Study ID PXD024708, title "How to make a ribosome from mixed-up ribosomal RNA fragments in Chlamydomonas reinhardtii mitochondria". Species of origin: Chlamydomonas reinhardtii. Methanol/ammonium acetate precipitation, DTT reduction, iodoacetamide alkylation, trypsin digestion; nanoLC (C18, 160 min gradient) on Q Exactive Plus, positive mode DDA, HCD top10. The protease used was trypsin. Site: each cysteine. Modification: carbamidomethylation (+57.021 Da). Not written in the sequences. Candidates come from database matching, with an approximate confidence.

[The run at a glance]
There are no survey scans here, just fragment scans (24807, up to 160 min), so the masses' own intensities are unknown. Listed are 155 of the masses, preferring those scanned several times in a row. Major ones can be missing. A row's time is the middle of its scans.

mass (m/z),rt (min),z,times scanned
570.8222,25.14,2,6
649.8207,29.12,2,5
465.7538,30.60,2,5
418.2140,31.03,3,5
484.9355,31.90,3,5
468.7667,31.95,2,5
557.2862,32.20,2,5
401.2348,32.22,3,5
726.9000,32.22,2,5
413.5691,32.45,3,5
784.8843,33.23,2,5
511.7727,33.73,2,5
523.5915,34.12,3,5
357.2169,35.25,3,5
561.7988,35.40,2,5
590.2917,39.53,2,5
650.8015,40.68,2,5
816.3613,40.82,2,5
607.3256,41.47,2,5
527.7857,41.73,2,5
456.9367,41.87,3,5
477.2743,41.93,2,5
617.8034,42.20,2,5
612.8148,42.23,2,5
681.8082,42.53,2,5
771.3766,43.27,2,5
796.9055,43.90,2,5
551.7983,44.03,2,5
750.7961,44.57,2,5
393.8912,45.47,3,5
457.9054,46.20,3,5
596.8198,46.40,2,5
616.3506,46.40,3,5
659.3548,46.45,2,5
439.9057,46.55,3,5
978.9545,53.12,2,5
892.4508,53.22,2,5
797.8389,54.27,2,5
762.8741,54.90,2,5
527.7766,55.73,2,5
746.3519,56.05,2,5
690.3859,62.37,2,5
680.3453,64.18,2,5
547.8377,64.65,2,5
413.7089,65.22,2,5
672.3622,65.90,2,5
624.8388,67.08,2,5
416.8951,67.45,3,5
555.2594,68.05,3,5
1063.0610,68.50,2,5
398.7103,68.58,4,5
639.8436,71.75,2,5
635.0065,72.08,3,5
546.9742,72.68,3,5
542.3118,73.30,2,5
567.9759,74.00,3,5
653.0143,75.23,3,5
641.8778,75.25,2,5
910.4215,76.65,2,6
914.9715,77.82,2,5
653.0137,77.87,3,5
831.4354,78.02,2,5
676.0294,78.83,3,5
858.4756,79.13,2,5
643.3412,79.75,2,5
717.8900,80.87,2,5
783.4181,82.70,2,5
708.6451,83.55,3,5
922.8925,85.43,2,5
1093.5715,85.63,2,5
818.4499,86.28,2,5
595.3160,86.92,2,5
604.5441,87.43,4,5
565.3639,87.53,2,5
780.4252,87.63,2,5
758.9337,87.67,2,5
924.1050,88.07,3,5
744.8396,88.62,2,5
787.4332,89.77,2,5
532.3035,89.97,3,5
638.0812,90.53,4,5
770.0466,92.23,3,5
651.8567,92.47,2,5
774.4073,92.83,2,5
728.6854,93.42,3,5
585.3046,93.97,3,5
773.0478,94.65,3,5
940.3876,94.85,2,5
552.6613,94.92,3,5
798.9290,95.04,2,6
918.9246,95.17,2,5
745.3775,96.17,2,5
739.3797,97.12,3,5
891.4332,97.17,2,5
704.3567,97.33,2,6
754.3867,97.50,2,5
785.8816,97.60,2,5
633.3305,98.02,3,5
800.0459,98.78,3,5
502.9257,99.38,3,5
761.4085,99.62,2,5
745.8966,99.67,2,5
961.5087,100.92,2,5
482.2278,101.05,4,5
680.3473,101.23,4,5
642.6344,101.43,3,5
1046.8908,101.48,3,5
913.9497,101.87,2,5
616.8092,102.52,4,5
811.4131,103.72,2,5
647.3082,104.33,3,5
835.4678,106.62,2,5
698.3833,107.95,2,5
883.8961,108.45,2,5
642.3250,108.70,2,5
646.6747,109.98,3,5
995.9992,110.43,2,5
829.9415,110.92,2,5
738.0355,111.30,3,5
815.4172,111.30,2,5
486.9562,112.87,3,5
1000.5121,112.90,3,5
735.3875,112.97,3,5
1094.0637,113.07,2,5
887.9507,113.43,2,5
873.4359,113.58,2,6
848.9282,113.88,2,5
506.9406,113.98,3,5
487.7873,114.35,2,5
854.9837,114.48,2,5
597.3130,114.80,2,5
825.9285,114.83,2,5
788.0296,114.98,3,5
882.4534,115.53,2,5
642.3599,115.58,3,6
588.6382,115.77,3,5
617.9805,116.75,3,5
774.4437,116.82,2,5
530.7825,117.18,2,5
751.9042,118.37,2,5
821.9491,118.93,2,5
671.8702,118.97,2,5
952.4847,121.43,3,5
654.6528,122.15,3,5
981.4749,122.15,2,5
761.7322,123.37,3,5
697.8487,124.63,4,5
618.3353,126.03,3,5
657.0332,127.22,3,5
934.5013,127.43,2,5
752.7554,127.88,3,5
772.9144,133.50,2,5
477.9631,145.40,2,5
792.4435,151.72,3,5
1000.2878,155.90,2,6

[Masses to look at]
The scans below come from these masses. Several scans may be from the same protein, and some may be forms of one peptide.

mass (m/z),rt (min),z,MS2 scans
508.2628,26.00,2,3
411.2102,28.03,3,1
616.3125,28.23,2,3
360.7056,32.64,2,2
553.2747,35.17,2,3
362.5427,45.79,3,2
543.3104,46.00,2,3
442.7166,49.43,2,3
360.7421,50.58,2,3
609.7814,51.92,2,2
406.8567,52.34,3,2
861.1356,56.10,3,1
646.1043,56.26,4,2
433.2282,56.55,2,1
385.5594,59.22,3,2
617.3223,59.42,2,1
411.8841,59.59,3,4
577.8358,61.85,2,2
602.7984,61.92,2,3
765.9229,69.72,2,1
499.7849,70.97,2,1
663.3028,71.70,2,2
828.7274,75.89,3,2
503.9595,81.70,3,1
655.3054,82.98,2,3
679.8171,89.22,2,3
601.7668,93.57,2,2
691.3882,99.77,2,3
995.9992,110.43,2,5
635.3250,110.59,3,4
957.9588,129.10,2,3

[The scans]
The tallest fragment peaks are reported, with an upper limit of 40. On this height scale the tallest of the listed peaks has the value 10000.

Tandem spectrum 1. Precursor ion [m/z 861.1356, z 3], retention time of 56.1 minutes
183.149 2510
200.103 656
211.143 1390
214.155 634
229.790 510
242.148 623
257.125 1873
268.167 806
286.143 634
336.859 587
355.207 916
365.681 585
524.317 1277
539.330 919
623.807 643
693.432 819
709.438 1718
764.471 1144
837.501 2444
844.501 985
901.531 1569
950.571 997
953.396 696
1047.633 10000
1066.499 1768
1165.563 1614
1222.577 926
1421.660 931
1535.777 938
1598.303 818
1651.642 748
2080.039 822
Putative peptide: KNNFYGGN(+0.98)GIVGAQIPLGAGIALAHK
Probability correct: 55%
Other possibilities: KN(+0.98)NFYGGNGIVGAQIPLGAGIALAHK (prob. 20%); KNN(+0.98)FYGGNGIVGAQIPLGAGIALAHK (prob. 15%)
Peak identities (best match):
183.149 2510 "int. IP-28"
200.103 656 "int. AQ"
211.143 1390 "int. IP"
214.155 634 "int. QI-28"
229.790 510 "?"
242.148 623 "int. QI"
257.125 1873 "int. GAQ"
268.167 806 "int. PLG"
286.143 634 "?"
336.859 587 "?"
355.207 916 "y3"
365.681 585 "?"
524.317 1277 "y11(2+)"
539.330 919 "y5"
623.807 643 "?"
693.432 819 "?"
709.438 1718 "y7"
764.471 1144 "?"
837.501 2444 "y9"
844.501 985 "?"
901.531 1569 "?"
950.571 997 "y10"
953.396 696 "b9"
1047.633 10000 "y11"
1066.499 1768 "b10"
1165.563 1614 "b11"
1222.577 926 "b12"
1421.660 931 "b14"
1535.777 938 "?"
1598.303 818 "?"
1651.642 748 "?"
2080.039 822 "?"

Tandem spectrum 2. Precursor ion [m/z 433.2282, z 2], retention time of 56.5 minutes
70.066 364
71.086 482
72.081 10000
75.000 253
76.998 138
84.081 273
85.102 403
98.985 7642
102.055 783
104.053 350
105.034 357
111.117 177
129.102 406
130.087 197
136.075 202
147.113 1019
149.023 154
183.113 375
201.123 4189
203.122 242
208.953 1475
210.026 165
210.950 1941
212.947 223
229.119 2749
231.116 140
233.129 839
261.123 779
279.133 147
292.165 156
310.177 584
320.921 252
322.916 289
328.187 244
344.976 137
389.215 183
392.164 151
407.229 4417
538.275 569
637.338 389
Putative peptide: VEVMPYK
Probability correct: 99%
Peak identities:
70.066 364 "immonium P"
71.086 482 "?"
72.081 10000 "immonium V"
75.000 253 "?"
76.998 138 "?"
84.081 273 "immonium K-17"
85.102 403 "?"
98.985 7642 "?"
102.055 783 "immonium E"
104.053 350 "immonium M"
105.034 357 "?"
111.117 177 "?"
129.102 406 "y1-18"
130.087 197 "y1-17"
136.075 202 "immonium Y"
147.113 1019 "y1"
149.023 154 "?"
183.113 375 "?"
201.123 4189 "a2"
203.122 242 "int. VM-28"
208.953 1475 "?"
210.026 165 "?"
210.950 1941 "?"
212.947 223 "?"
229.119 2749 "b2"
231.116 140 "int. VM"
233.129 839 "?"
261.123 779 "y4-17(2+)"
279.133 147 "?"
292.165 156 "y2-18"
310.177 584 "y2"
320.921 252 "?"
322.916 289 "?"
328.187 244 "b3"
344.976 137 "?"
389.215 183 "?"
392.164 151 "int. MPY"
407.229 4417 "y3"
538.275 569 "y4"
637.338 389 "y5"

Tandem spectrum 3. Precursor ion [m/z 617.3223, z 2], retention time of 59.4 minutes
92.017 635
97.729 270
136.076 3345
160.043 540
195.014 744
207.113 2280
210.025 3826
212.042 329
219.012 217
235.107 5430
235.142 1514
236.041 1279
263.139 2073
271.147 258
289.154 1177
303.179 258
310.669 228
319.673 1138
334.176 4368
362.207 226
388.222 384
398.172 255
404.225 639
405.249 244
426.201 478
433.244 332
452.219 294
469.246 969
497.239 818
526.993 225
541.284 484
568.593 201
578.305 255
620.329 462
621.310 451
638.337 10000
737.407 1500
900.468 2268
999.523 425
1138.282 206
Putative peptide: YAVYVPHTAGR
Probability correct: 99%
Peak identities:
92.017 635 "?"
97.729 270 "?"
136.076 3345 "immonium Y"
160.043 540 "?"
195.014 744 "?"
207.113 2280 "a2"
210.025 3826 "?"
212.042 329 "?"
219.012 217 "?"
235.107 5430 "b2"
235.142 1514 "?"
236.041 1279 "?"
263.139 2073 "int. VY"
271.147 258 "y5(2+)"
289.154 1177 "?"
303.179 258 "y3"
310.669 228 "y6-18(2+)"
319.673 1138 "y6(2+)"
334.176 4368 "b3"
362.207 226 "int. VYV"
388.222 384 "?"
398.172 255 "?"
404.225 639 "y4"
405.249 244 "?"
426.201 478 "?"
433.244 332 "int. AVYV"
452.219 294 "?"
469.246 969 "a4"
497.239 818 "b4"
526.993 225 "?"
541.284 484 "y5"
568.593 201 "?"
578.305 255 "?"
620.329 462 "y6-18"
621.310 451 "y6-17"
638.337 10000 "y6"
737.407 1500 "y7"
900.468 2268 "y8"
999.523 425 "?"
1138.282 206 "?"

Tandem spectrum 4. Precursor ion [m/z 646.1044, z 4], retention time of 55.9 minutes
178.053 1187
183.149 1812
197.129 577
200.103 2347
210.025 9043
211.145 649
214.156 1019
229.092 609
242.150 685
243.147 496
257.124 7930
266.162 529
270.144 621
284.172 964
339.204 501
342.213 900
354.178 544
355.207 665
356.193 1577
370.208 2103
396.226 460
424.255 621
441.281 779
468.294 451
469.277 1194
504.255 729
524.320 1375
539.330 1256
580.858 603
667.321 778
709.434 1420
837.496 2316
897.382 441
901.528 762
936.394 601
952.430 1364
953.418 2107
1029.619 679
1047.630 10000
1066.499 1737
Putative peptide: KNNFYGGN(+0.98)GIVGAQIPLGAGIALAHK
Probability correct: 90%
Peak identities:
178.053 1187 "?"
183.149 1812 "?"
197.129 577 "?"
200.103 2347 "?"
210.025 9043 "?"
211.145 649 "?"
214.156 1019 "?"
229.092 609 "?"
242.150 685 "int. LGA"
243.147 496 "b2"
257.124 7930 "int. GAQ"
266.162 529 "y2-18"
270.144 621 "?"
284.172 964 "y2"
339.204 501 "int. QIP"
342.213 900 "?"
354.178 544 "?"
355.207 665 "y3"
356.193 1577 "int. VGAQ"
370.208 2103 "int. GAQI"
396.226 460 "int. PLGAG"
424.255 621 "?"
441.281 779 "?"
468.294 451 "y4"
469.277 1194 "?"
504.255 729 "b4"
524.320 1375 "y11(2+)"
539.330 1256 "y5"
580.858 603 "y12(2+)"
667.321 778 "b5"
709.434 1420 "y7"
837.496 2316 "y9"
897.382 441 "?"
901.528 762 "?"
936.394 601 "b9-17"
952.430 1364 "?"
953.418 2107 "b9"
1029.619 679 "?"
1047.630 10000 "y11"
1066.499 1737 "b10"

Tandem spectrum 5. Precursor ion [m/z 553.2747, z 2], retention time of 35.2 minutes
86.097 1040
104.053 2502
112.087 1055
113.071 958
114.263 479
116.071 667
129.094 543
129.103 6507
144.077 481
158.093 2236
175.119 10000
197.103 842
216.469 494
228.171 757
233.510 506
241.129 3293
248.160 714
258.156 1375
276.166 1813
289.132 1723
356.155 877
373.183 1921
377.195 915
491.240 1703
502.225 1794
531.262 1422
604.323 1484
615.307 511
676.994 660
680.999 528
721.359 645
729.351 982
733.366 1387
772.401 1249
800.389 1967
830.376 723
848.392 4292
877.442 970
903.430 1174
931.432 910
Putative peptide: TRDEINAMR
Probability correct: 99%
Peak identities:
86.097 1040 "immonium L/I"
104.053 2502 "immonium M"
112.087 1055 "immonium R-17"
113.071 958 "?"
114.263 479 "?"
116.071 667 "?"
129.094 543 "?"
129.103 6507 "?"
144.077 481 "?"
158.093 2236 "y1-17"
175.119 10000 "y1"
197.103 842 "?"
216.469 494 "?"
228.171 757 "?"
233.510 506 "?"
241.129 3293 "b2-17"
248.160 714 "?"
258.156 1375 "b2"
276.166 1813 "?"
289.132 1723 "y2-17"
356.155 877 "b3-17"
373.183 1921 "b3"
377.195 915 "y3"
491.240 1703 "y4"
502.225 1794 "b4"
531.262 1422 "?"
604.323 1484 "y5"
615.307 511 "b5"
676.994 660 "?"
680.999 528 "?"
721.359 645 "?"
729.351 982 "b6"
733.366 1387 "y6"
772.401 1249 "?"
800.389 1967 "b7"
830.376 723 "y7-18"
848.392 4292 "y7"
877.442 970 "?"
903.430 1174 "a8"
931.432 910 "b8"

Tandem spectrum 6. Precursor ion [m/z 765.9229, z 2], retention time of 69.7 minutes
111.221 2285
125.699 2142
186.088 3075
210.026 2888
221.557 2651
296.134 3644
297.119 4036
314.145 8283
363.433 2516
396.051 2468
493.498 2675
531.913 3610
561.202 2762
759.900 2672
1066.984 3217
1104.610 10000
Putative peptide: QGQIPPLHWLWR
Probability correct: 45%
Other possibilities: something unlisted (prob. 55%)
Peak identities:
111.221 2285 "?"
125.699 2142 "?"
186.088 3075 "b2"
210.026 2888 "?"
221.557 2651 "?"
296.134 3644 "b3-18"
297.119 4036 "b3-17"
314.145 8283 "b3"
363.433 2516 "?"
396.051 2468 "?"
493.498 2675 "?"
531.913 3610 "?"
561.202 2762 "?"
759.900 2672 "?"
1066.984 3217 "?"
1104.610 10000 "y8"

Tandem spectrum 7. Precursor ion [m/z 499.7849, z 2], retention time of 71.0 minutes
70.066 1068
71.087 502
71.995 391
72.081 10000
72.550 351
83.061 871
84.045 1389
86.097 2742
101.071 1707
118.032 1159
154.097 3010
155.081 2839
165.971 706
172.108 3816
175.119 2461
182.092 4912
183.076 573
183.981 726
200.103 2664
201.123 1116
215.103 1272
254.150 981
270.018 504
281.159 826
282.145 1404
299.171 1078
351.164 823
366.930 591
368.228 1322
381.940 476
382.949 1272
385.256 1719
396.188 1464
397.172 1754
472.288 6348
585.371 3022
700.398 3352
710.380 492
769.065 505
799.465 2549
Putative peptide: QAVDISPLR
Probability correct: 99%
Peak identities:
70.066 1068 "immonium P"
71.087 502 "?"
71.995 391 "?"
72.081 10000 "immonium V"
72.550 351 "?"
83.061 871 "?"
84.045 1389 "immonium Q-17"
86.097 2742 "immonium L/I"
101.071 1707 "a1"
118.032 1159 "?"
154.097 3010 "?"
155.081 2839 "?"
165.971 706 "?"
172.108 3816 "a2"
175.119 2461 "y1"
182.092 4912 "b2-18"
183.076 573 "b2-17"
183.981 726 "?"
200.103 2664 "b2"
201.123 1116 "int. IS"
215.103 1272 "int. VD"
254.150 981 "?"
270.018 504 "?"
281.159 826 "b3-18"
282.145 1404 "b3-17"
299.171 1078 "b3"
351.164 823 "?"
366.930 591 "?"
368.228 1322 "y3-17"
381.940 476 "?"
382.949 1272 "?"
385.256 1719 "y3"
396.188 1464 "b4-18"
397.172 1754 "b4-17"
472.288 6348 "y4"
585.371 3022 "y5"
700.398 3352 "y6"
710.380 492 "?"
769.065 505 "?"
799.465 2549 "y7"

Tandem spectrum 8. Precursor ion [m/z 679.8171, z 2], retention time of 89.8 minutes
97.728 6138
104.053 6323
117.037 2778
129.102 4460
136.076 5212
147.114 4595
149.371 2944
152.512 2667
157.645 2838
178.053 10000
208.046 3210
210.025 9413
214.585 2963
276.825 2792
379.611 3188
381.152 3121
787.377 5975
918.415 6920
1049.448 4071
Putative peptide: RMEIAADMMYK
Probability correct: 90%
Peak identities:
97.728 6138 "?"
104.053 6323 "immonium M"
117.037 2778 "?"
129.102 4460 "y1-18"
136.076 5212 "immonium Y"
147.114 4595 "y1"
149.371 2944 "?"
152.512 2667 "?"
157.645 2838 "?"
178.053 10000 "?"
208.046 3210 "?"
210.025 9413 "?"
214.585 2963 "?"
276.825 2792 "?"
379.611 3188 "?"
381.152 3121 "?"
787.377 5975 "b7"
918.415 6920 "b8"
1049.448 4071 "b9"

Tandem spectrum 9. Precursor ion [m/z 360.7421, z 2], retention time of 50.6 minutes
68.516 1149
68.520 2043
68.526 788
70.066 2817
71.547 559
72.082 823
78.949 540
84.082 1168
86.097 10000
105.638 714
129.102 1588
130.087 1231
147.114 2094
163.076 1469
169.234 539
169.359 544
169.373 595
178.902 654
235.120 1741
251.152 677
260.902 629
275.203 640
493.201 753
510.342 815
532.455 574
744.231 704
Putative peptide: no peptide assigned

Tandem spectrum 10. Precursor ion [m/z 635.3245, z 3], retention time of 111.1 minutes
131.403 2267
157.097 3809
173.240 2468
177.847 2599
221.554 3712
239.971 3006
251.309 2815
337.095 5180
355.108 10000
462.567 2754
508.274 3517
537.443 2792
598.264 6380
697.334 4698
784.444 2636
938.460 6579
Putative peptide: GVLPAEYHVPAFDPTYK
Probability correct: 60%
Other possibilities: something unlisted (prob. 40%)
Peak identities:
131.403 2267 "?"
157.097 3809 "b2"
173.240 2468 "?"
177.847 2599 "?"
221.554 3712 "?"
239.971 3006 "?"
251.309 2815 "?"
337.095 5180 "?"
355.108 10000 "?"
462.567 2754 "?"
508.274 3517 "y4"
537.443 2792 "?"
598.264 6380 "int. PAEYH"
697.334 4698 "int. PAEYHV"
784.444 2636 "?"
938.460 6579 "y8"

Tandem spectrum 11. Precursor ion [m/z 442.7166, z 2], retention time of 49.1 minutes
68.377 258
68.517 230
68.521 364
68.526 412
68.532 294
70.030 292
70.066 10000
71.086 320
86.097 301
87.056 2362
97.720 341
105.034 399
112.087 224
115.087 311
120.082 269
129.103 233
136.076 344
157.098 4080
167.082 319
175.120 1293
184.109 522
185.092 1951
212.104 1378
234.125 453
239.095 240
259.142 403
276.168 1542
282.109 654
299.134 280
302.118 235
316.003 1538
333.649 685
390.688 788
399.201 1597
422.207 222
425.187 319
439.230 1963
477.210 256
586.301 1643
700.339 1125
Putative peptide: SPNFYTR
Probability correct: 99%
Peak identities:
68.377 258 "?"
68.517 230 "?"
68.521 364 "?"
68.526 412 "?"
68.532 294 "?"
70.030 292 "?"
70.066 10000 "immonium P"
71.086 320 "?"
86.097 301 "?"
87.056 2362 "immonium N"
97.720 341 "?"
105.034 399 "?"
112.087 224 "immonium R-17"
115.087 311 "?"
120.082 269 "immonium F"
129.103 233 "?"
136.076 344 "immonium Y"
157.098 4080 "a2"
167.082 319 "b2-18"
175.120 1293 "y1"
184.109 522 "int. PN-28"
185.092 1951 "b2"
212.104 1378 "int. PN"
234.125 453 "?"
239.095 240 "?"
259.142 403 "y2-17"
276.168 1542 "y2"
282.109 654 "b3-17"
299.134 280 "b3"
302.118 235 "?"
316.003 1538 "?"
333.649 685 "?"
390.688 788 "y6-17(2+)"
399.201 1597 "y6(2+)"
422.207 222 "y3-17"
425.187 319 "?"
439.230 1963 "y3"
477.210 256 "?"
586.301 1643 "y4"
700.339 1125 "y5"

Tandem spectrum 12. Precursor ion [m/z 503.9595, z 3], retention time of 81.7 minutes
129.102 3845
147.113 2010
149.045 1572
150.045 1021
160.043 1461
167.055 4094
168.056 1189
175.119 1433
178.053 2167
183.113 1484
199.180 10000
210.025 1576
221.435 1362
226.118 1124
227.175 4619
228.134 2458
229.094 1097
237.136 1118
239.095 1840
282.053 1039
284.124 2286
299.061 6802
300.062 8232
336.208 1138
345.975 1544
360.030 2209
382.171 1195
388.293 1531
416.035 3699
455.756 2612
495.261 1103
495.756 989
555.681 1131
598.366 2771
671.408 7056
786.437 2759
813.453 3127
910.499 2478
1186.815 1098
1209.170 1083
Putative peptide: LLLNNGVDPADLKK
Probability correct: 90%
Peak identities:
129.102 3845 "y1-18"
147.113 2010 "y1"
149.045 1572 "?"
150.045 1021 "?"
160.043 1461 "?"
167.055 4094 "?"
168.056 1189 "?"
175.119 1433 "?"
178.053 2167 "?"
183.113 1484 "?"
199.180 10000 "a2"
210.025 1576 "?"
221.435 1362 "?"
226.118 1124 "?"
227.175 4619 "b2"
228.134 2458 "?"
229.094 1097 "?"
237.136 1118 "?"
239.095 1840 "?"
282.053 1039 "?"
284.124 2286 "int. DPA"
299.061 6802 "?"
300.062 8232 "?"
336.208 1138 "y6(2+)"
345.975 1544 "?"
360.030 2209 "?"
382.171 1195 "?"
388.293 1531 "y3"
416.035 3699 "?"
455.756 2612 "?"
495.261 1103 "?"
495.756 989 "?"
555.681 1131 "?"
598.366 2771 "?"
671.408 7056 "y6"
786.437 2759 "y7"
813.453 3127 "?"
910.499 2478 "?"
1186.815 1098 "?"
1209.170 1083 "?"

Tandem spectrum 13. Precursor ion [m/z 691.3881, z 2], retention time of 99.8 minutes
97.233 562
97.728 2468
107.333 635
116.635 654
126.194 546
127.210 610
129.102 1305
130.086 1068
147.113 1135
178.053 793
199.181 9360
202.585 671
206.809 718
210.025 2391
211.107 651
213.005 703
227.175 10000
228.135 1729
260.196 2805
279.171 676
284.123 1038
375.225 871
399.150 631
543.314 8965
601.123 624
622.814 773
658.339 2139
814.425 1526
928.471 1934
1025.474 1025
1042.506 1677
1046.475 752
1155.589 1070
Compared with scan 12, this peptide measures about 128.10 Da lighter. Recurring here: that scan's b2 and y1. Shifted by that mass: that scan's y3 to 260.196 (y2 here), y6 to 543.314 (y5 here), y7 to 658.339 (y6 here).
Putative peptide: LLLNNGVDPADLK
Probability correct: 99%
Peak identities:
97.233 562 "?"
97.728 2468 "?"
107.333 635 "?"
116.635 654 "?"
126.194 546 "?"
127.210 610 "?"
129.102 1305 "y1-18"
130.086 1068 "y1-17"
147.113 1135 "y1"
178.053 793 "?"
199.181 9360 "a2"
202.585 671 "?"
206.809 718 "?"
210.025 2391 "?"
211.107 651 "?"
213.005 703 "?"
227.175 10000 "b2"
228.135 1729 "int. LN"
260.196 2805 "y2"
279.171 676 "?"
284.123 1038 "int. DPA"
375.225 871 "y3"
399.150 631 "int. DPAD"
543.314 8965 "y5"
601.123 624 "?"
622.814 773 "?"
658.339 2139 "y6"
814.425 1526 "y8"
928.471 1934 "y9"
1025.474 1025 "y10-17"
1042.506 1677 "y10"
1046.475 752 "?"
1155.589 1070 "y11"

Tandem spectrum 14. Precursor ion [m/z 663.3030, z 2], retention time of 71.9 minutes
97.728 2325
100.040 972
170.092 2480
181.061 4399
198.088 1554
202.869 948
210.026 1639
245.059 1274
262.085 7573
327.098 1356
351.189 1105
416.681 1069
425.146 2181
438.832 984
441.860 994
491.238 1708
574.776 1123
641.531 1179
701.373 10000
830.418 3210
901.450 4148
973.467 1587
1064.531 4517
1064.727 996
Putative peptide: NM(+15.99)YAEPLGAGMR
Probability correct: 90%
Peak identities:
97.728 2325 "?"
100.040 972 "?"
170.092 2480 "?"
181.061 4399 "?"
198.088 1554 "b2-64"
202.869 948 "?"
210.026 1639 "?"
245.059 1274 "b2-17"
262.085 7573 "b2"
327.098 1356 "?"
351.189 1105 "y7(2+)"
416.681 1069 "?"
425.146 2181 "b3"
438.832 984 "?"
441.860 994 "?"
491.238 1708 "y5"
574.776 1123 "?"
641.531 1179 "?"
701.373 10000 "y7"
830.418 3210 "y8"
901.450 4148 "y9"
973.467 1587 "?"
1064.531 4517 "y10"
1064.727 996 "?"

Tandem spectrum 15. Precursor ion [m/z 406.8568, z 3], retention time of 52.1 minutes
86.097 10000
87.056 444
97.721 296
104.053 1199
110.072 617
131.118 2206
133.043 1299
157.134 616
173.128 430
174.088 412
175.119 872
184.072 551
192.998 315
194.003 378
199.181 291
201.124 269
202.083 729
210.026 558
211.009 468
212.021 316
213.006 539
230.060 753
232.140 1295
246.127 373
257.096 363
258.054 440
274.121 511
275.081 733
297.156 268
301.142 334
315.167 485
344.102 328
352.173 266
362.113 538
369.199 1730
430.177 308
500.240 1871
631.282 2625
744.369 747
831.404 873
Putative peptide: LCNSLMMHGR
Probability correct: 99%
Peak identities:
86.097 10000 "immonium L/I"
87.056 444 "immonium N"
97.721 296 "?"
104.053 1199 "immonium M"
110.072 617 "immonium H"
131.118 2206 "?"
133.043 1299 "immonium C(cam)"
157.134 616 "?"
173.128 430 "int. SL-28"
174.088 412 "int. NS-28"
175.119 872 "y1"
184.072 551 "int. NS-18"
192.998 315 "?"
194.003 378 "?"
199.181 291 "?"
201.124 269 "int. SL"
202.083 729 "int. NS"
210.026 558 "?"
211.009 468 "?"
212.021 316 "?"
213.006 539 "?"
230.060 753 "?"
232.140 1295 "y2"
246.127 373 "a2"
257.096 363 "?"
258.054 440 "?"
274.121 511 "b2"
275.081 733 "int. CN"
297.156 268 "int. NSL-18"
301.142 334 "?"
315.167 485 "int. NSL"
344.102 328 "int. CNS-18"
352.173 266 "y3-17"
362.113 538 "int. CNS"
369.199 1730 "y3"
430.177 308 "?"
500.240 1871 "y4"
631.282 2625 "y5"
744.369 747 "y6"
831.404 873 "y7"

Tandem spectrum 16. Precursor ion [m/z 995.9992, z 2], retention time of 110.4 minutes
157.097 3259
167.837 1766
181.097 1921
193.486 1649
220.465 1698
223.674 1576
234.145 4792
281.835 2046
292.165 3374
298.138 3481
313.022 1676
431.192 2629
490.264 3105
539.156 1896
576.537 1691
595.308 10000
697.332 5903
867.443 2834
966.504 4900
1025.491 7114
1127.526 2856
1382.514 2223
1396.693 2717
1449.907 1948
Putative peptide: GVLPAEYHVPAFDPTYKS
Probability correct: 90%
Peak identities:
157.097 3259 "b2"
167.837 1766 "?"
181.097 1921 "?"
193.486 1649 "?"
220.465 1698 "?"
223.674 1576 "?"
234.145 4792 "y2"
281.835 2046 "?"
292.165 3374 "int. YK"
298.138 3481 "int. PAE"
313.022 1676 "?"
431.192 2629 "int. PAFD"
490.264 3105 "int. PTYK"
539.156 1896 "?"
576.537 1691 "?"
595.308 10000 "y5"
697.332 5903 "int. PAEYHV"
867.443 2834 "b8"
966.504 4900 "b9"
1025.491 7114 "y9"
1127.526 2856 "?"
1382.514 2223 "?"
1396.693 2717 "b13"
1449.907 1948 "?"

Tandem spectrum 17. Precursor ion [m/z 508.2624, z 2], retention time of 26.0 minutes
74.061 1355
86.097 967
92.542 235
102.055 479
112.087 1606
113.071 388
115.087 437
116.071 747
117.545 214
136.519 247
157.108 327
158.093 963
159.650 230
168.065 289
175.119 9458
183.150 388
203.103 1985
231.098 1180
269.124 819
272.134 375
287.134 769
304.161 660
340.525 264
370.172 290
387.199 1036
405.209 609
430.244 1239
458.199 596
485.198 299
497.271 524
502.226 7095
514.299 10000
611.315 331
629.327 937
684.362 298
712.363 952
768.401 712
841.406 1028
Putative peptide: TERDPIER
Probability correct: 99%
Peak identities:
74.061 1355 "a1"
86.097 967 "immonium L/I"
92.542 235 "?"
102.055 479 "immonium E"
112.087 1606 "immonium R-17"
113.071 388 "?"
115.087 437 "?"
116.071 747 "?"
117.545 214 "?"
136.519 247 "?"
157.108 327 "y1-18"
158.093 963 "y1-17"
159.650 230 "?"
168.065 289 "?"
175.119 9458 "y1"
183.150 388 "?"
203.103 1985 "a2"
231.098 1180 "b2"
269.124 819 "?"
272.134 375 "int. RD"
287.134 769 "y2-17"
304.161 660 "y2"
340.525 264 "?"
370.172 290 "b3-17"
387.199 1036 "b3"
405.209 609 "?"
430.244 1239 "?"
458.199 596 "?"
485.198 299 "b4-17"
497.271 524 "y4-17"
502.226 7095 "b4"
514.299 10000 "y4"
611.315 331 "y5-18"
629.327 937 "y5"
684.362 298 "?"
712.363 952 "b6"
768.401 712 "y6-17"
841.406 1028 "b7"

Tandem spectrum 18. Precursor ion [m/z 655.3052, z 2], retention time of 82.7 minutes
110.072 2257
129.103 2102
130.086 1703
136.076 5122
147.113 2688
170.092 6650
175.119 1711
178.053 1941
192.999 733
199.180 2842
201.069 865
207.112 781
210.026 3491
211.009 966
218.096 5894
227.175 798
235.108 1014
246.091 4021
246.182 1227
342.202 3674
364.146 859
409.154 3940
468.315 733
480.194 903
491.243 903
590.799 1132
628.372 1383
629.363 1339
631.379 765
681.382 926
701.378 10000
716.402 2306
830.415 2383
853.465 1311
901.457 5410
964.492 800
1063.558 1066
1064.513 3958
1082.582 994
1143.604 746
Relative to scan 14, the neutral mass is about 16.00 Da lighter. The peaks in common include scan 14's y5, y7, y8, y9 and y10. Moved by the same mass: that scan's b2 to 246.091, b3 to 409.154.
Putative peptide: NMYAEPLGAGMR
Probability correct: 99%
Peak identities:
110.072 2257 "?"
129.103 2102 "?"
130.086 1703 "?"
136.076 5122 "immonium Y"
147.113 2688 "?"
170.092 6650 "?"
175.119 1711 "y1"
178.053 1941 "?"
192.999 733 "?"
199.180 2842 "?"
201.069 865 "?"
207.112 781 "int. YA-28"
210.026 3491 "?"
211.009 966 "?"
218.096 5894 "a2"
227.175 798 "?"
235.108 1014 "int. YA"
246.091 4021 "b2"
246.182 1227 "?"
342.202 3674 "?"
364.146 859 "?"
409.154 3940 "b3"
468.315 733 "?"
480.194 903 "b4"
491.243 903 "y5"
590.799 1132 "?"
628.372 1383 "?"
629.363 1339 "?"
631.379 765 "?"
681.382 926 "?"
701.378 10000 "y7"
716.402 2306 "?"
830.415 2383 "y8"
853.465 1311 "?"
901.457 5410 "y9"
964.492 800 "?"
1063.558 1066 "?"
1064.513 3958 "y10"
1082.582 994 "?"
1143.604 746 "?"

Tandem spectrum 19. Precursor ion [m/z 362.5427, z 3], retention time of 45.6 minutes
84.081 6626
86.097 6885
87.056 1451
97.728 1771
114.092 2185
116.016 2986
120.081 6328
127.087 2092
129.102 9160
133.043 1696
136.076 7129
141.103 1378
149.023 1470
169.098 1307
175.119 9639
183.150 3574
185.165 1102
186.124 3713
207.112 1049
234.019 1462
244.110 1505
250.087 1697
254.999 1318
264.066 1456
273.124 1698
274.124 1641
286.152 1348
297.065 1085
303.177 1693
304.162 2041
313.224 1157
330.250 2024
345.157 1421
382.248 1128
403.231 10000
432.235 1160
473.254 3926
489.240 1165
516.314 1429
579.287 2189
Putative peptide: KALCPIVER
Probability correct: 99%
Peak identities:
84.081 6626 "immonium K-17"
86.097 6885 "immonium L/I"
87.056 1451 "?"
97.728 1771 "?"
114.092 2185 "?"
116.016 2986 "?"
120.081 6328 "?"
127.087 2092 "?"
129.102 9160 "?"
133.043 1696 "immonium C(cam)"
136.076 7129 "?"
141.103 1378 "?"
149.023 1470 "?"
169.098 1307 "?"
175.119 9639 "y1"
183.150 3574 "?"
185.165 1102 "?"
186.124 3713 "?"
207.112 1049 "?"
234.019 1462 "?"
244.110 1505 "?"
250.087 1697 "?"
254.999 1318 "?"
264.066 1456 "?"
273.124 1698 "?"
274.124 1641 "?"
286.152 1348 "y2-18"
297.065 1085 "?"
303.177 1693 "?"
304.162 2041 "y2"
313.224 1157 "b3"
330.250 2024 "?"
345.157 1421 "int. ALC"
382.248 1128 "?"
403.231 10000 "y3"
432.235 1160 "?"
473.254 3926 "b4"
489.240 1165 "?"
516.314 1429 "y4"
579.287 2189 "?"

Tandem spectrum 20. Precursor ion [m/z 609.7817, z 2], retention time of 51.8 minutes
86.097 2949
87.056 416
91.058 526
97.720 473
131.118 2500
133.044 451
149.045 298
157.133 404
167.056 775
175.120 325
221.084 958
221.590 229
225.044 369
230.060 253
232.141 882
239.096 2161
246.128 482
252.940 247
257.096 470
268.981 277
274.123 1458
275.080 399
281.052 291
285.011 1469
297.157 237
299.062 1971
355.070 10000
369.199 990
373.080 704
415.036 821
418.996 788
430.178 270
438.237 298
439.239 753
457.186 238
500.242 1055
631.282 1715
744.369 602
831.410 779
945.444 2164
Same neutral mass as scan 15, at another charge and at about the same time. Recurring here: that scan's b2, y1, y2, y3, y4, y5 and y6.
Putative peptide: LCNSLMMHGR
Probability correct: 99%
Peak identities:
86.097 2949 "immonium L/I"
87.056 416 "immonium N"
91.058 526 "?"
97.720 473 "?"
131.118 2500 "?"
133.044 451 "immonium C(cam)"
149.045 298 "?"
157.133 404 "?"
167.056 775 "?"
175.120 325 "y1"
221.084 958 "?"
221.590 229 "?"
225.044 369 "?"
230.060 253 "?"
232.141 882 "y2"
239.096 2161 "?"
246.128 482 "a2"
252.940 247 "?"
257.096 470 "?"
268.981 277 "?"
274.123 1458 "b2"
275.080 399 "?"
281.052 291 "?"
285.011 1469 "?"
297.157 237 "?"
299.062 1971 "?"
355.070 10000 "?"
369.199 990 "y3"
373.080 704 "?"
415.036 821 "?"
418.996 788 "?"
430.178 270 "?"
438.237 298 "?"
439.239 753 "?"
457.186 238 "b4-18"
500.242 1055 "y4"
631.282 1715 "y5"
744.369 602 "y6"
831.410 779 "?"
945.444 2164 "y8"

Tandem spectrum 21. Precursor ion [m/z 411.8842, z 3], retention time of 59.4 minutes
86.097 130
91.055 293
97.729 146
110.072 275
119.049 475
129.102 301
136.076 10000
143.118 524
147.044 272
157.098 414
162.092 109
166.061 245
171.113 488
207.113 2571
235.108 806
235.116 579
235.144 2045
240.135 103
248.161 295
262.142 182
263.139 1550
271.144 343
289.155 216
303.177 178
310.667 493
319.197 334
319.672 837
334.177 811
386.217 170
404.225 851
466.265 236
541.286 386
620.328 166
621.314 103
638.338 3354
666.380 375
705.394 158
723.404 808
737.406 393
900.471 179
The same neutral mass as scan 3, in a different charge state and at about the same time. The peaks in common include that scan's y3, y4, y5, y5(2+), y6, y6(2+), y7 and y8.
Putative peptide: YAVYVPHTAGR
Probability correct: 99%
Peak identities:
86.097 130 "?"
91.055 293 "?"
97.729 146 "?"
110.072 275 "immonium H"
119.049 475 "?"
129.102 301 "?"
136.076 10000 "immonium Y"
143.118 524 "int. AV-28"
147.044 272 "?"
157.098 414 "?"
162.092 109 "?"
166.061 245 "?"
171.113 488 "int. AV"
207.113 2571 "a2"
235.108 806 "b2"
235.116 579 "?"
235.144 2045 "int. VY-28"
240.135 103 "?"
248.161 295 "?"
262.142 182 "y5-18(2+)"
263.139 1550 "int. VY"
271.144 343 "y5(2+)"
289.155 216 "?"
303.177 178 "y3"
310.667 493 "y6-18(2+)"
319.197 334 "?"
319.672 837 "y6(2+)"
334.177 811 "b3"
386.217 170 "y4-18"
404.225 851 "y4"
466.265 236 "?"
541.286 386 "y5"
620.328 166 "y6-18"
621.314 103 "y6-17"
638.338 3354 "y6"
666.380 375 "?"
705.394 158 "?"
723.404 808 "?"
737.406 393 "y7"
900.471 179 "y8"

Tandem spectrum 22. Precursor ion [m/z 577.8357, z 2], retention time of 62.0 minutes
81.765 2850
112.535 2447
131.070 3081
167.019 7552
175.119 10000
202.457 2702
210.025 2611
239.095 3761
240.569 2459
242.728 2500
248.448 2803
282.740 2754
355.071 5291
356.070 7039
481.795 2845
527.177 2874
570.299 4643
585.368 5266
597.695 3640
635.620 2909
Putative peptide: RQAVDISPLR
Probability correct: 60%
Other possibilities: something unlisted (prob. 40%)
Peak identities:
81.765 2850 "?"
112.535 2447 "?"
131.070 3081 "?"
167.019 7552 "?"
175.119 10000 "y1"
202.457 2702 "?"
210.025 2611 "?"
239.095 3761 "?"
240.569 2459 "?"
242.728 2500 "?"
248.448 2803 "?"
282.740 2754 "?"
355.071 5291 "?"
356.070 7039 "?"
481.795 2845 "?"
527.177 2874 "?"
570.299 4643 "b5"
585.368 5266 "y5"
597.695 3640 "?"
635.620 2909 "?"

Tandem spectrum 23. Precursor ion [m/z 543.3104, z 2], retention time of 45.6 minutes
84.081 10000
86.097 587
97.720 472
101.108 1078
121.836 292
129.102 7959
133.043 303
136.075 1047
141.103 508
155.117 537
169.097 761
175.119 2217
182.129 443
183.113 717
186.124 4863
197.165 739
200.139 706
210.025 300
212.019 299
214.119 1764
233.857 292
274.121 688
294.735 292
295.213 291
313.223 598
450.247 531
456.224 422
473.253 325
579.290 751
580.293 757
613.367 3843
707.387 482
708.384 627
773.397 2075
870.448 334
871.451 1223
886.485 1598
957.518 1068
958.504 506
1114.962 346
Same neutral mass as scan 19, in a different charge state and at about the same time. The peaks in common include that scan's b3, b4 and y1.
Putative peptide: KALCPIVER
Probability correct: 99%
Peak identities:
84.081 10000 "immonium K-17"
86.097 587 "immonium L/I"
97.720 472 "?"
101.108 1078 "a1"
121.836 292 "?"
129.102 7959 "?"
133.043 303 "immonium C(cam)"
136.075 1047 "?"
141.103 508 "?"
155.117 537 "?"
169.097 761 "?"
175.119 2217 "y1"
182.129 443 "b2-18"
183.113 717 "b2-17"
186.124 4863 "?"
197.165 739 "?"
200.139 706 "b2"
210.025 300 "?"
212.019 299 "?"
214.119 1764 "?"
233.857 292 "?"
274.121 688 "?"
294.735 292 "?"
295.213 291 "b3-18"
313.223 598 "b3"
450.247 531 "?"
456.224 422 "b4-17"
473.253 325 "b4"
579.290 751 "?"
580.293 757 "?"
613.367 3843 "y5"
707.387 482 "?"
708.384 627 "?"
773.397 2075 "y6"
870.448 334 "?"
871.451 1223 "?"
886.485 1598 "y7"
957.518 1068 "y8"
958.504 506 "?"
1114.962 346 "?"
Likely interfering peptide: NVYKEFQR, 2+, precursor 542.28. Ions: 214.119: b2, 450.247: y3, 579.290: y4, 707.387: y5, 870.448: y6

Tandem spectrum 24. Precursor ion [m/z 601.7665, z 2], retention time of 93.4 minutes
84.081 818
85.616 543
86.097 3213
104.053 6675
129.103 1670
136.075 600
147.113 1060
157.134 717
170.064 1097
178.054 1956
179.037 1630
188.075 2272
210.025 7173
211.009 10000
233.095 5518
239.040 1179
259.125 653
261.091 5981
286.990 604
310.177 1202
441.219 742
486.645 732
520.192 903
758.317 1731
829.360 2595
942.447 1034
Putative peptide: MEIAADMMYK
Probability correct: 99%
Peak identities:
84.081 818 "immonium K-17"
85.616 543 "?"
86.097 3213 "immonium L/I"
104.053 6675 "immonium M"
129.103 1670 "y1-18"
136.075 600 "immonium Y"
147.113 1060 "y1"
157.134 717 "?"
170.064 1097 "?"
178.054 1956 "?"
179.037 1630 "?"
188.075 2272 "?"
210.025 7173 "?"
211.009 10000 "?"
233.095 5518 "a2"
239.040 1179 "?"
259.125 653 "?"
261.091 5981 "b2"
286.990 604 "?"
310.177 1202 "y2"
441.219 742 "y3"
486.645 732 "?"
520.192 903 "?"
758.317 1731 "y6"
829.360 2595 "y7"
942.447 1034 "y8"

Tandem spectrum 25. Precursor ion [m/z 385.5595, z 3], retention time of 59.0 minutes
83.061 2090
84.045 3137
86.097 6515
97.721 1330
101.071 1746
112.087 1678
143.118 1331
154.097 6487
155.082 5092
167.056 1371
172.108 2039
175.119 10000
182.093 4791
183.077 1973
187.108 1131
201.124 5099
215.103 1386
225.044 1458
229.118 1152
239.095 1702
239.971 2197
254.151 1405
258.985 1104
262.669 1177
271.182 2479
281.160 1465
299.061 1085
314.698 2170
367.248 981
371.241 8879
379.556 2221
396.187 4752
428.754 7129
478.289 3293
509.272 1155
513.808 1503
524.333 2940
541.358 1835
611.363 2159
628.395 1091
Compared with scan 7, this peptide measures about 156.10 Da heavier. Recurring here: scan 7's y1. Shifted by that mass: that scan's y3 to 541.358 (y4 here), y4 to 628.395 (y5 here).
Putative peptide: QAVDISPLRR
Probability correct: 99%
Peak identities:
83.061 2090 "?"
84.045 3137 "immonium Q-17"
86.097 6515 "immonium L/I"
97.721 1330 "?"
101.071 1746 "a1"
112.087 1678 "immonium R-17"
143.118 1331 "?"
154.097 6487 "?"
155.082 5092 "?"
167.056 1371 "?"
172.108 2039 "a2"
175.119 10000 "y1"
182.093 4791 "b2-18"
183.077 1973 "b2-17"
187.108 1131 "int. VD-28"
201.124 5099 "int. IS"
215.103 1386 "int. VD"
225.044 1458 "?"
229.118 1152 "int. DI"
239.095 1702 "?"
239.971 2197 "?"
254.151 1405 "?"
258.985 1104 "?"
262.669 1177 "y4-17(2+)"
271.182 2479 "y4(2+)"
281.160 1465 "b3-18"
299.061 1085 "?"
314.698 2170 "y5(2+)"
367.248 981 "int. PLR"
371.241 8879 "y6(2+)"
379.556 2221 "prec-18(3+)"
396.187 4752 "b4-18"
428.754 7129 "y7(2+)"
478.289 3293 "y8(2+)"
509.272 1155 "b5-18"
513.808 1503 "y9(2+)"
524.333 2940 "y4-17"
541.358 1835 "y4"
611.363 2159 "y5-17"
628.395 1091 "y5"

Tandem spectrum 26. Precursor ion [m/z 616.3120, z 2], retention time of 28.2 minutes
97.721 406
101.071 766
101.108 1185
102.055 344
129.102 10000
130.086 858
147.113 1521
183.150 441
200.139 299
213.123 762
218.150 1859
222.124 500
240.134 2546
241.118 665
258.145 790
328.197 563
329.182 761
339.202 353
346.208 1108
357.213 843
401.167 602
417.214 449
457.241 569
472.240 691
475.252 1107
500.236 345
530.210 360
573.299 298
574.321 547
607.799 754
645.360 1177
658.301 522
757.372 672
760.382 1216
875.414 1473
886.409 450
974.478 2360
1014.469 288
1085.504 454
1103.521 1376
Putative peptide: KEVDDAVEQAK
Probability correct: 99%
Peak identities:
97.721 406 "?"
101.071 766 "immonium Q"
101.108 1185 "a1"
102.055 344 "immonium E"
129.102 10000 "y1-18"
130.086 858 "y1-17"
147.113 1521 "y1"
183.150 441 "?"
200.139 299 "y2-18"
213.123 762 "?"
218.150 1859 "y2"
222.124 500 "?"
240.134 2546 "b2-18"
241.118 665 "b2-17"
258.145 790 "b2"
328.197 563 "y3-18"
329.182 761 "y3-17"
339.202 353 "b3-18"
346.208 1108 "y3"
357.213 843 "b3"
401.167 602 "int. VDDA"
417.214 449 "?"
457.241 569 "y4-18"
472.240 691 "b4"
475.252 1107 "y4"
500.236 345 "?"
530.210 360 "?"
573.299 298 "?"
574.321 547 "y5"
607.799 754 "prec-17(2+)"
645.360 1177 "y6"
658.301 522 "b6"
757.372 672 "b7"
760.382 1216 "y7"
875.414 1473 "y8"
886.409 450 "b8"
974.478 2360 "y9"
1014.469 288 "b9"
1085.504 454 "b10"
1103.521 1376 "y10"

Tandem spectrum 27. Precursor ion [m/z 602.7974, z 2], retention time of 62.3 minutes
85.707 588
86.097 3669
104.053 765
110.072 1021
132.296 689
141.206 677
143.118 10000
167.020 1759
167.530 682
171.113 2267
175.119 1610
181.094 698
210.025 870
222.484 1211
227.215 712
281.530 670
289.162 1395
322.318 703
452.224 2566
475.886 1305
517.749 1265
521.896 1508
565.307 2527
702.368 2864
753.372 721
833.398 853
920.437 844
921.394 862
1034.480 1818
Putative peptide: GLGGSMHIYNR
Probability correct: 99%
Peak identities:
85.707 588 "?"
86.097 3669 "immonium L/I"
104.053 765 "immonium M"
110.072 1021 "immonium H"
132.296 689 "?"
141.206 677 "?"
143.118 10000 "a2"
167.020 1759 "?"
167.530 682 "?"
171.113 2267 "b2"
175.119 1610 "y1"
181.094 698 "?"
210.025 870 "?"
222.484 1211 "?"
227.215 712 "?"
281.530 670 "?"
289.162 1395 "y2"
322.318 703 "?"
452.224 2566 "y3"
475.886 1305 "?"
517.749 1265 "y9(2+)"
521.896 1508 "?"
565.307 2527 "y4"
702.368 2864 "y5"
753.372 721 "b8"
833.398 853 "y6"
920.437 844 "y7"
921.394 862 "?"
1034.480 1818 "y9"

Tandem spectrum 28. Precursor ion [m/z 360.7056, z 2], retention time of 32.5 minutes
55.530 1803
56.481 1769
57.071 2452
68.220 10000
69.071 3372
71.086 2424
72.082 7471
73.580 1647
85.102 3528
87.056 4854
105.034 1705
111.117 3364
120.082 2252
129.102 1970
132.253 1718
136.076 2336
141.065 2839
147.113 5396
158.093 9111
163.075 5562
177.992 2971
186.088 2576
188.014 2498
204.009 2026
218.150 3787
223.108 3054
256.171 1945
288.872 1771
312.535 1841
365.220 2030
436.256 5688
Putative peptide: NAVAFAK
Probability correct: 85%
Other possibilities: something unlisted (prob. 15%)
Peak identities:
55.530 1803 "?"
56.481 1769 "?"
57.071 2452 "?"
68.220 10000 "?"
69.071 3372 "?"
71.086 2424 "?"
72.082 7471 "immonium V"
73.580 1647 "?"
85.102 3528 "?"
87.056 4854 "a1"
105.034 1705 "?"
111.117 3364 "?"
120.082 2252 "immonium F"
129.102 1970 "y1-18"
132.253 1718 "?"
136.076 2336 "?"
141.065 2839 "?"
147.113 5396 "y1"
158.093 9111 "a2"
163.075 5562 "?"
177.992 2971 "?"
186.088 2576 "b2"
188.014 2498 "?"
204.009 2026 "?"
218.150 3787 "y2"
223.108 3054 "?"
256.171 1945 "?"
288.872 1771 "?"
312.535 1841 "?"
365.220 2030 "y3"
436.256 5688 "y4"

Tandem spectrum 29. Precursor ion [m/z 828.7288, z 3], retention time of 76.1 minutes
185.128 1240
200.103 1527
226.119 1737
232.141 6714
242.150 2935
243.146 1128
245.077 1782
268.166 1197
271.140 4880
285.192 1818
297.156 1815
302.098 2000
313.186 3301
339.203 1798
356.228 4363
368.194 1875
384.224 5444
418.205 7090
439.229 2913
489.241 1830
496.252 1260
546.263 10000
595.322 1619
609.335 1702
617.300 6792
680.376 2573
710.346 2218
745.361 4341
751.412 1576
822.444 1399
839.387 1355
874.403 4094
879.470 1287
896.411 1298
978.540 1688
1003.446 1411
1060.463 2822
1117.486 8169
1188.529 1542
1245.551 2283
Putative peptide: EDQQQQEQQQLERAKPESER
Probability correct: 60%
Other possibilities: something unlisted (prob. 40%)
Peak identities:
185.128 1240 "?"
200.103 1527 "?"
226.119 1737 "?"
232.141 6714 "?"
242.150 2935 "?"
243.146 1128 "?"
245.077 1782 "b2"
268.166 1197 "?"
271.140 4880 "?"
285.192 1818 "?"
297.156 1815 "?"
302.098 2000 "?"
313.186 3301 "?"
339.203 1798 "?"
356.228 4363 "?"
368.194 1875 "?"
384.224 5444 "?"
418.205 7090 "?"
439.229 2913 "?"
489.241 1830 "?"
496.252 1260 "?"
546.263 10000 "?"
595.322 1619 "?"
609.335 1702 "?"
617.300 6792 "y5"
680.376 2573 "?"
710.346 2218 "?"
745.361 4341 "?"
751.412 1576 "?"
822.444 1399 "?"
839.387 1355 "?"
874.403 4094 "?"
879.470 1287 "?"
896.411 1298 "?"
978.540 1688 "?"
1003.446 1411 "?"
1060.463 2822 "?"
1117.486 8169 "?"
1188.529 1542 "?"
1245.551 2283 "?"

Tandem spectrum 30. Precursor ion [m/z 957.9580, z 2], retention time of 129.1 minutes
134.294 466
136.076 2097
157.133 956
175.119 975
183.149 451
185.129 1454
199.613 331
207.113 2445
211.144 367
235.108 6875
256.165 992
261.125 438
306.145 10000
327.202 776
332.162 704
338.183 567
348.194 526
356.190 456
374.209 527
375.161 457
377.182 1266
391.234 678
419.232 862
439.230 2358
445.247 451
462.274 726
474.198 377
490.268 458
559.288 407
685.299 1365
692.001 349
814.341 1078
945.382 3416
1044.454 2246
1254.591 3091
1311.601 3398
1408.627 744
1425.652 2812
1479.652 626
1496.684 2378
Putative peptide: AYALANGPIVMEMDTYR
Probability correct: 99%
Peak identities:
134.294 466 "?"
136.076 2097 "immonium Y"
157.133 956 "int. AL-28"
175.119 975 "y1"
183.149 451 "int. PI-28"
185.129 1454 "int. AL"
199.613 331 "?"
207.113 2445 "a2"
211.144 367 "int. PI"
235.108 6875 "b2"
256.165 992 "int. ALA"
261.125 438 "?"
306.145 10000 "b3"
327.202 776 "?"
332.162 704 "?"
338.183 567 "y2"
348.194 526 "int. YAL"
356.190 456 "?"
374.209 527 "?"
375.161 457 "?"
377.182 1266 "?"
391.234 678 "a4"
419.232 862 "b4"
439.230 2358 "y3"
445.247 451 "?"
462.274 726 "a5"
474.198 377 "?"
490.268 458 "b5"
559.288 407 "?"
685.299 1365 "y5"
692.001 349 "?"
814.341 1078 "y6"
945.382 3416 "y7"
1044.454 2246 "y8"
1254.591 3091 "y10"
1311.601 3398 "y11"
1408.627 744 "y12-17"
1425.652 2812 "y12"
1479.652 626 "y13-17"
1496.684 2378 "y13"

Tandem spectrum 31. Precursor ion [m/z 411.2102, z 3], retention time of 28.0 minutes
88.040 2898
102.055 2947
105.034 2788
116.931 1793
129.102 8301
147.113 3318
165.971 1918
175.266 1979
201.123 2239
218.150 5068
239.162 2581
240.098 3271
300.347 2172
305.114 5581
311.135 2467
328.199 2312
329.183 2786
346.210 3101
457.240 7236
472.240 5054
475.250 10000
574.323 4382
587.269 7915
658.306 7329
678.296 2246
The same neutral mass as scan 26, in a different charge state and at about the same time. Recurring here: scan 26's b4, b6, y1, y2, y3, y4 and y5.
Putative peptide: KEVDDAVEQAK
Probability correct: 99%
Peak identities:
88.040 2898 "immonium D"
102.055 2947 "immonium E"
105.034 2788 "?"
116.931 1793 "?"
129.102 8301 "y1-18"
147.113 3318 "y1"
165.971 1918 "?"
175.266 1979 "?"
201.123 2239 "y2-17"
218.150 5068 "y2"
239.162 2581 "?"
240.098 3271 "?"
300.347 2172 "?"
305.114 5581 "?"
311.135 2467 "?"
328.199 2312 "y3-18"
329.183 2786 "y3-17"
346.210 3101 "y3"
457.240 7236 "y4-18"
472.240 5054 "b4"
475.250 10000 "y4"
574.323 4382 "y5"
587.269 7915 "b5"
658.306 7329 "b6"
678.296 2246 "?"

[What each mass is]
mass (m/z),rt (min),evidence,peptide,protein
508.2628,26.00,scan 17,TERDPIER,Pyruvate dehydrogenase E1 component subunit alpha (A0A2K3DKC3)
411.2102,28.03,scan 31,KEVDDAVEQAK,Pyruvate dehydrogenase E1 component subunit alpha (A0A2K3DKC3)
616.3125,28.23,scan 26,KEVDDAVEQAK,Pyruvate dehydrogenase E1 component subunit alpha (A0A2K3DKC3)
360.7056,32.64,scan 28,NAVAFAK,Pyruvate dehydrogenase E1 component subunit alpha (A0A2K3DKC3)
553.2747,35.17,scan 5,TRDEINAMR,Pyruvate dehydrogenase E1 component subunit alpha (A0A2K3DKC3)
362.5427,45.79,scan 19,KALCPIVER,Small ribosomal subunit protein uS7 domain-containing protein (A0A2K3DQA6)
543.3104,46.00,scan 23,KALCPIVER,Small ribosomal subunit protein uS7 domain-containing protein (A0A2K3DQA6)
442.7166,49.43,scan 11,SPNFYTR,Pyruvate dehydrogenase E1 component subunit alpha (A0A2K3DKC3)
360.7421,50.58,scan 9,no label,-
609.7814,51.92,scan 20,LCNSLMMHGR,Small ribosomal subunit protein uS7 domain-containing protein (A0A2K3DQA6)
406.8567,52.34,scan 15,LCNSLMMHGR,Small ribosomal subunit protein uS7 domain-containing protein (A0A2K3DQA6)
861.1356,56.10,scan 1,KNNFYGGN(+0.98)GIVGAQIPLGAGIALAHK (site uncertain),Pyruvate dehydrogenase E1 component subunit alpha (A0A2K3DKC3)
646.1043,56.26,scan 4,KNNFYGGN(+0.98)GIVGAQIPLGAGIALAHK,Pyruvate dehydrogenase E1 component subunit alpha (A0A2K3DKC3)
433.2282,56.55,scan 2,VEVMPYK,Pyruvate dehydrogenase E1 component subunit alpha (A0A2K3DKC3)
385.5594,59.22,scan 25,QAVDISPLRR,Small ribosomal subunit protein uS7 domain-containing protein (A0A2K3DQA6)
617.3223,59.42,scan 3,YAVYVPHTAGR,Small ribosomal subunit protein uS7 domain-containing protein (A0A2K3DQA6)
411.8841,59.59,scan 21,YAVYVPHTAGR,Small ribosomal subunit protein uS7 domain-containing protein (A0A2K3DQA6)
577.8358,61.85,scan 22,RQAVDISPLR (uncertain),"Small ribosomal subunit protein uS7 domain-containing protein (A0A2K3DQA6), if the peptide is right"
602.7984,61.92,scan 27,GLGGSMHIYNR,Pyruvate dehydrogenase E1 component subunit alpha (A0A2K3DKC3)
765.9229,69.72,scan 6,QGQIPPLHWLWR (only a guess),"Pyruvate dehydrogenase E1 component subunit alpha (A0A2K3DKC3), if the peptide is right"
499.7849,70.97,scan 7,QAVDISPLR,Small ribosomal subunit protein uS7 domain-containing protein (A0A2K3DQA6)
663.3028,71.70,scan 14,NM(+15.99)YAEPLGAGMR,Pyruvate dehydrogenase E1 component subunit alpha (A0A2K3DKC3)
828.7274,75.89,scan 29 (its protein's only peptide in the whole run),EDQQQQEQQQLERAKPESER (uncertain),"U-box domain-containing protein (A0A2K3D1C2), if the peptide is right (rests on one peptide)"
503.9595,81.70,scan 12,LLLNNGVDPADLKK,Pyruvate dehydrogenase E1 component subunit alpha (A0A2K3DKC3)
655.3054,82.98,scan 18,NMYAEPLGAGMR,Pyruvate dehydrogenase E1 component subunit alpha (A0A2K3DKC3)
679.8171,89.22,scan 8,RMEIAADMMYK,Pyruvate dehydrogenase E1 component subunit alpha (A0A2K3DKC3)
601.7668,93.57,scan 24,MEIAADMMYK,Pyruvate dehydrogenase E1 component subunit alpha (A0A2K3DKC3)
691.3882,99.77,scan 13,LLLNNGVDPADLK,Pyruvate dehydrogenase E1 component subunit alpha (A0A2K3DKC3)
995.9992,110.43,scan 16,GVLPAEYHVPAFDPTYKS,Pyruvate dehydrogenase E1 component subunit alpha (A0A2K3DKC3)
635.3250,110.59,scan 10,GVLPAEYHVPAFDPTYK (uncertain),"Pyruvate dehydrogenase E1 component subunit alpha (A0A2K3DKC3), if the peptide is right"
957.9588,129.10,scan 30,AYALANGPIVMEMDTYR,Pyruvate dehydrogenase E1 component subunit alpha (A0A2K3DKC3)

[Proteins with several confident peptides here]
- Scans 1, 2, 4, 5, 8, 11, 12, 13, 14, 16, 17, 18, 24, 26, 27, 28, 30 and 31: 15 peptides of Pyruvate dehydrogenase E1 component subunit alpha (CHLRE_07g337650v5, A0A2K3DKC3). These scans cover residues 37-43, 73-83, 148-184, 241-247, 266-289, 304-320, 324-337, 344-354 and 367-396 of its 396 residues. Scans 6 and 10 may belong here too.
- Scans 3, 7, 15, 19, 20, 21, 23 and 25: 5 peptides of Small ribosomal subunit protein uS7 domain-containing protein (CHLRE_06g290950v5, A0A2K3DQA6). These scans cover residues 34-44, 52-70 and 126-135 of its 193 residues. Scan 22 may belong here too.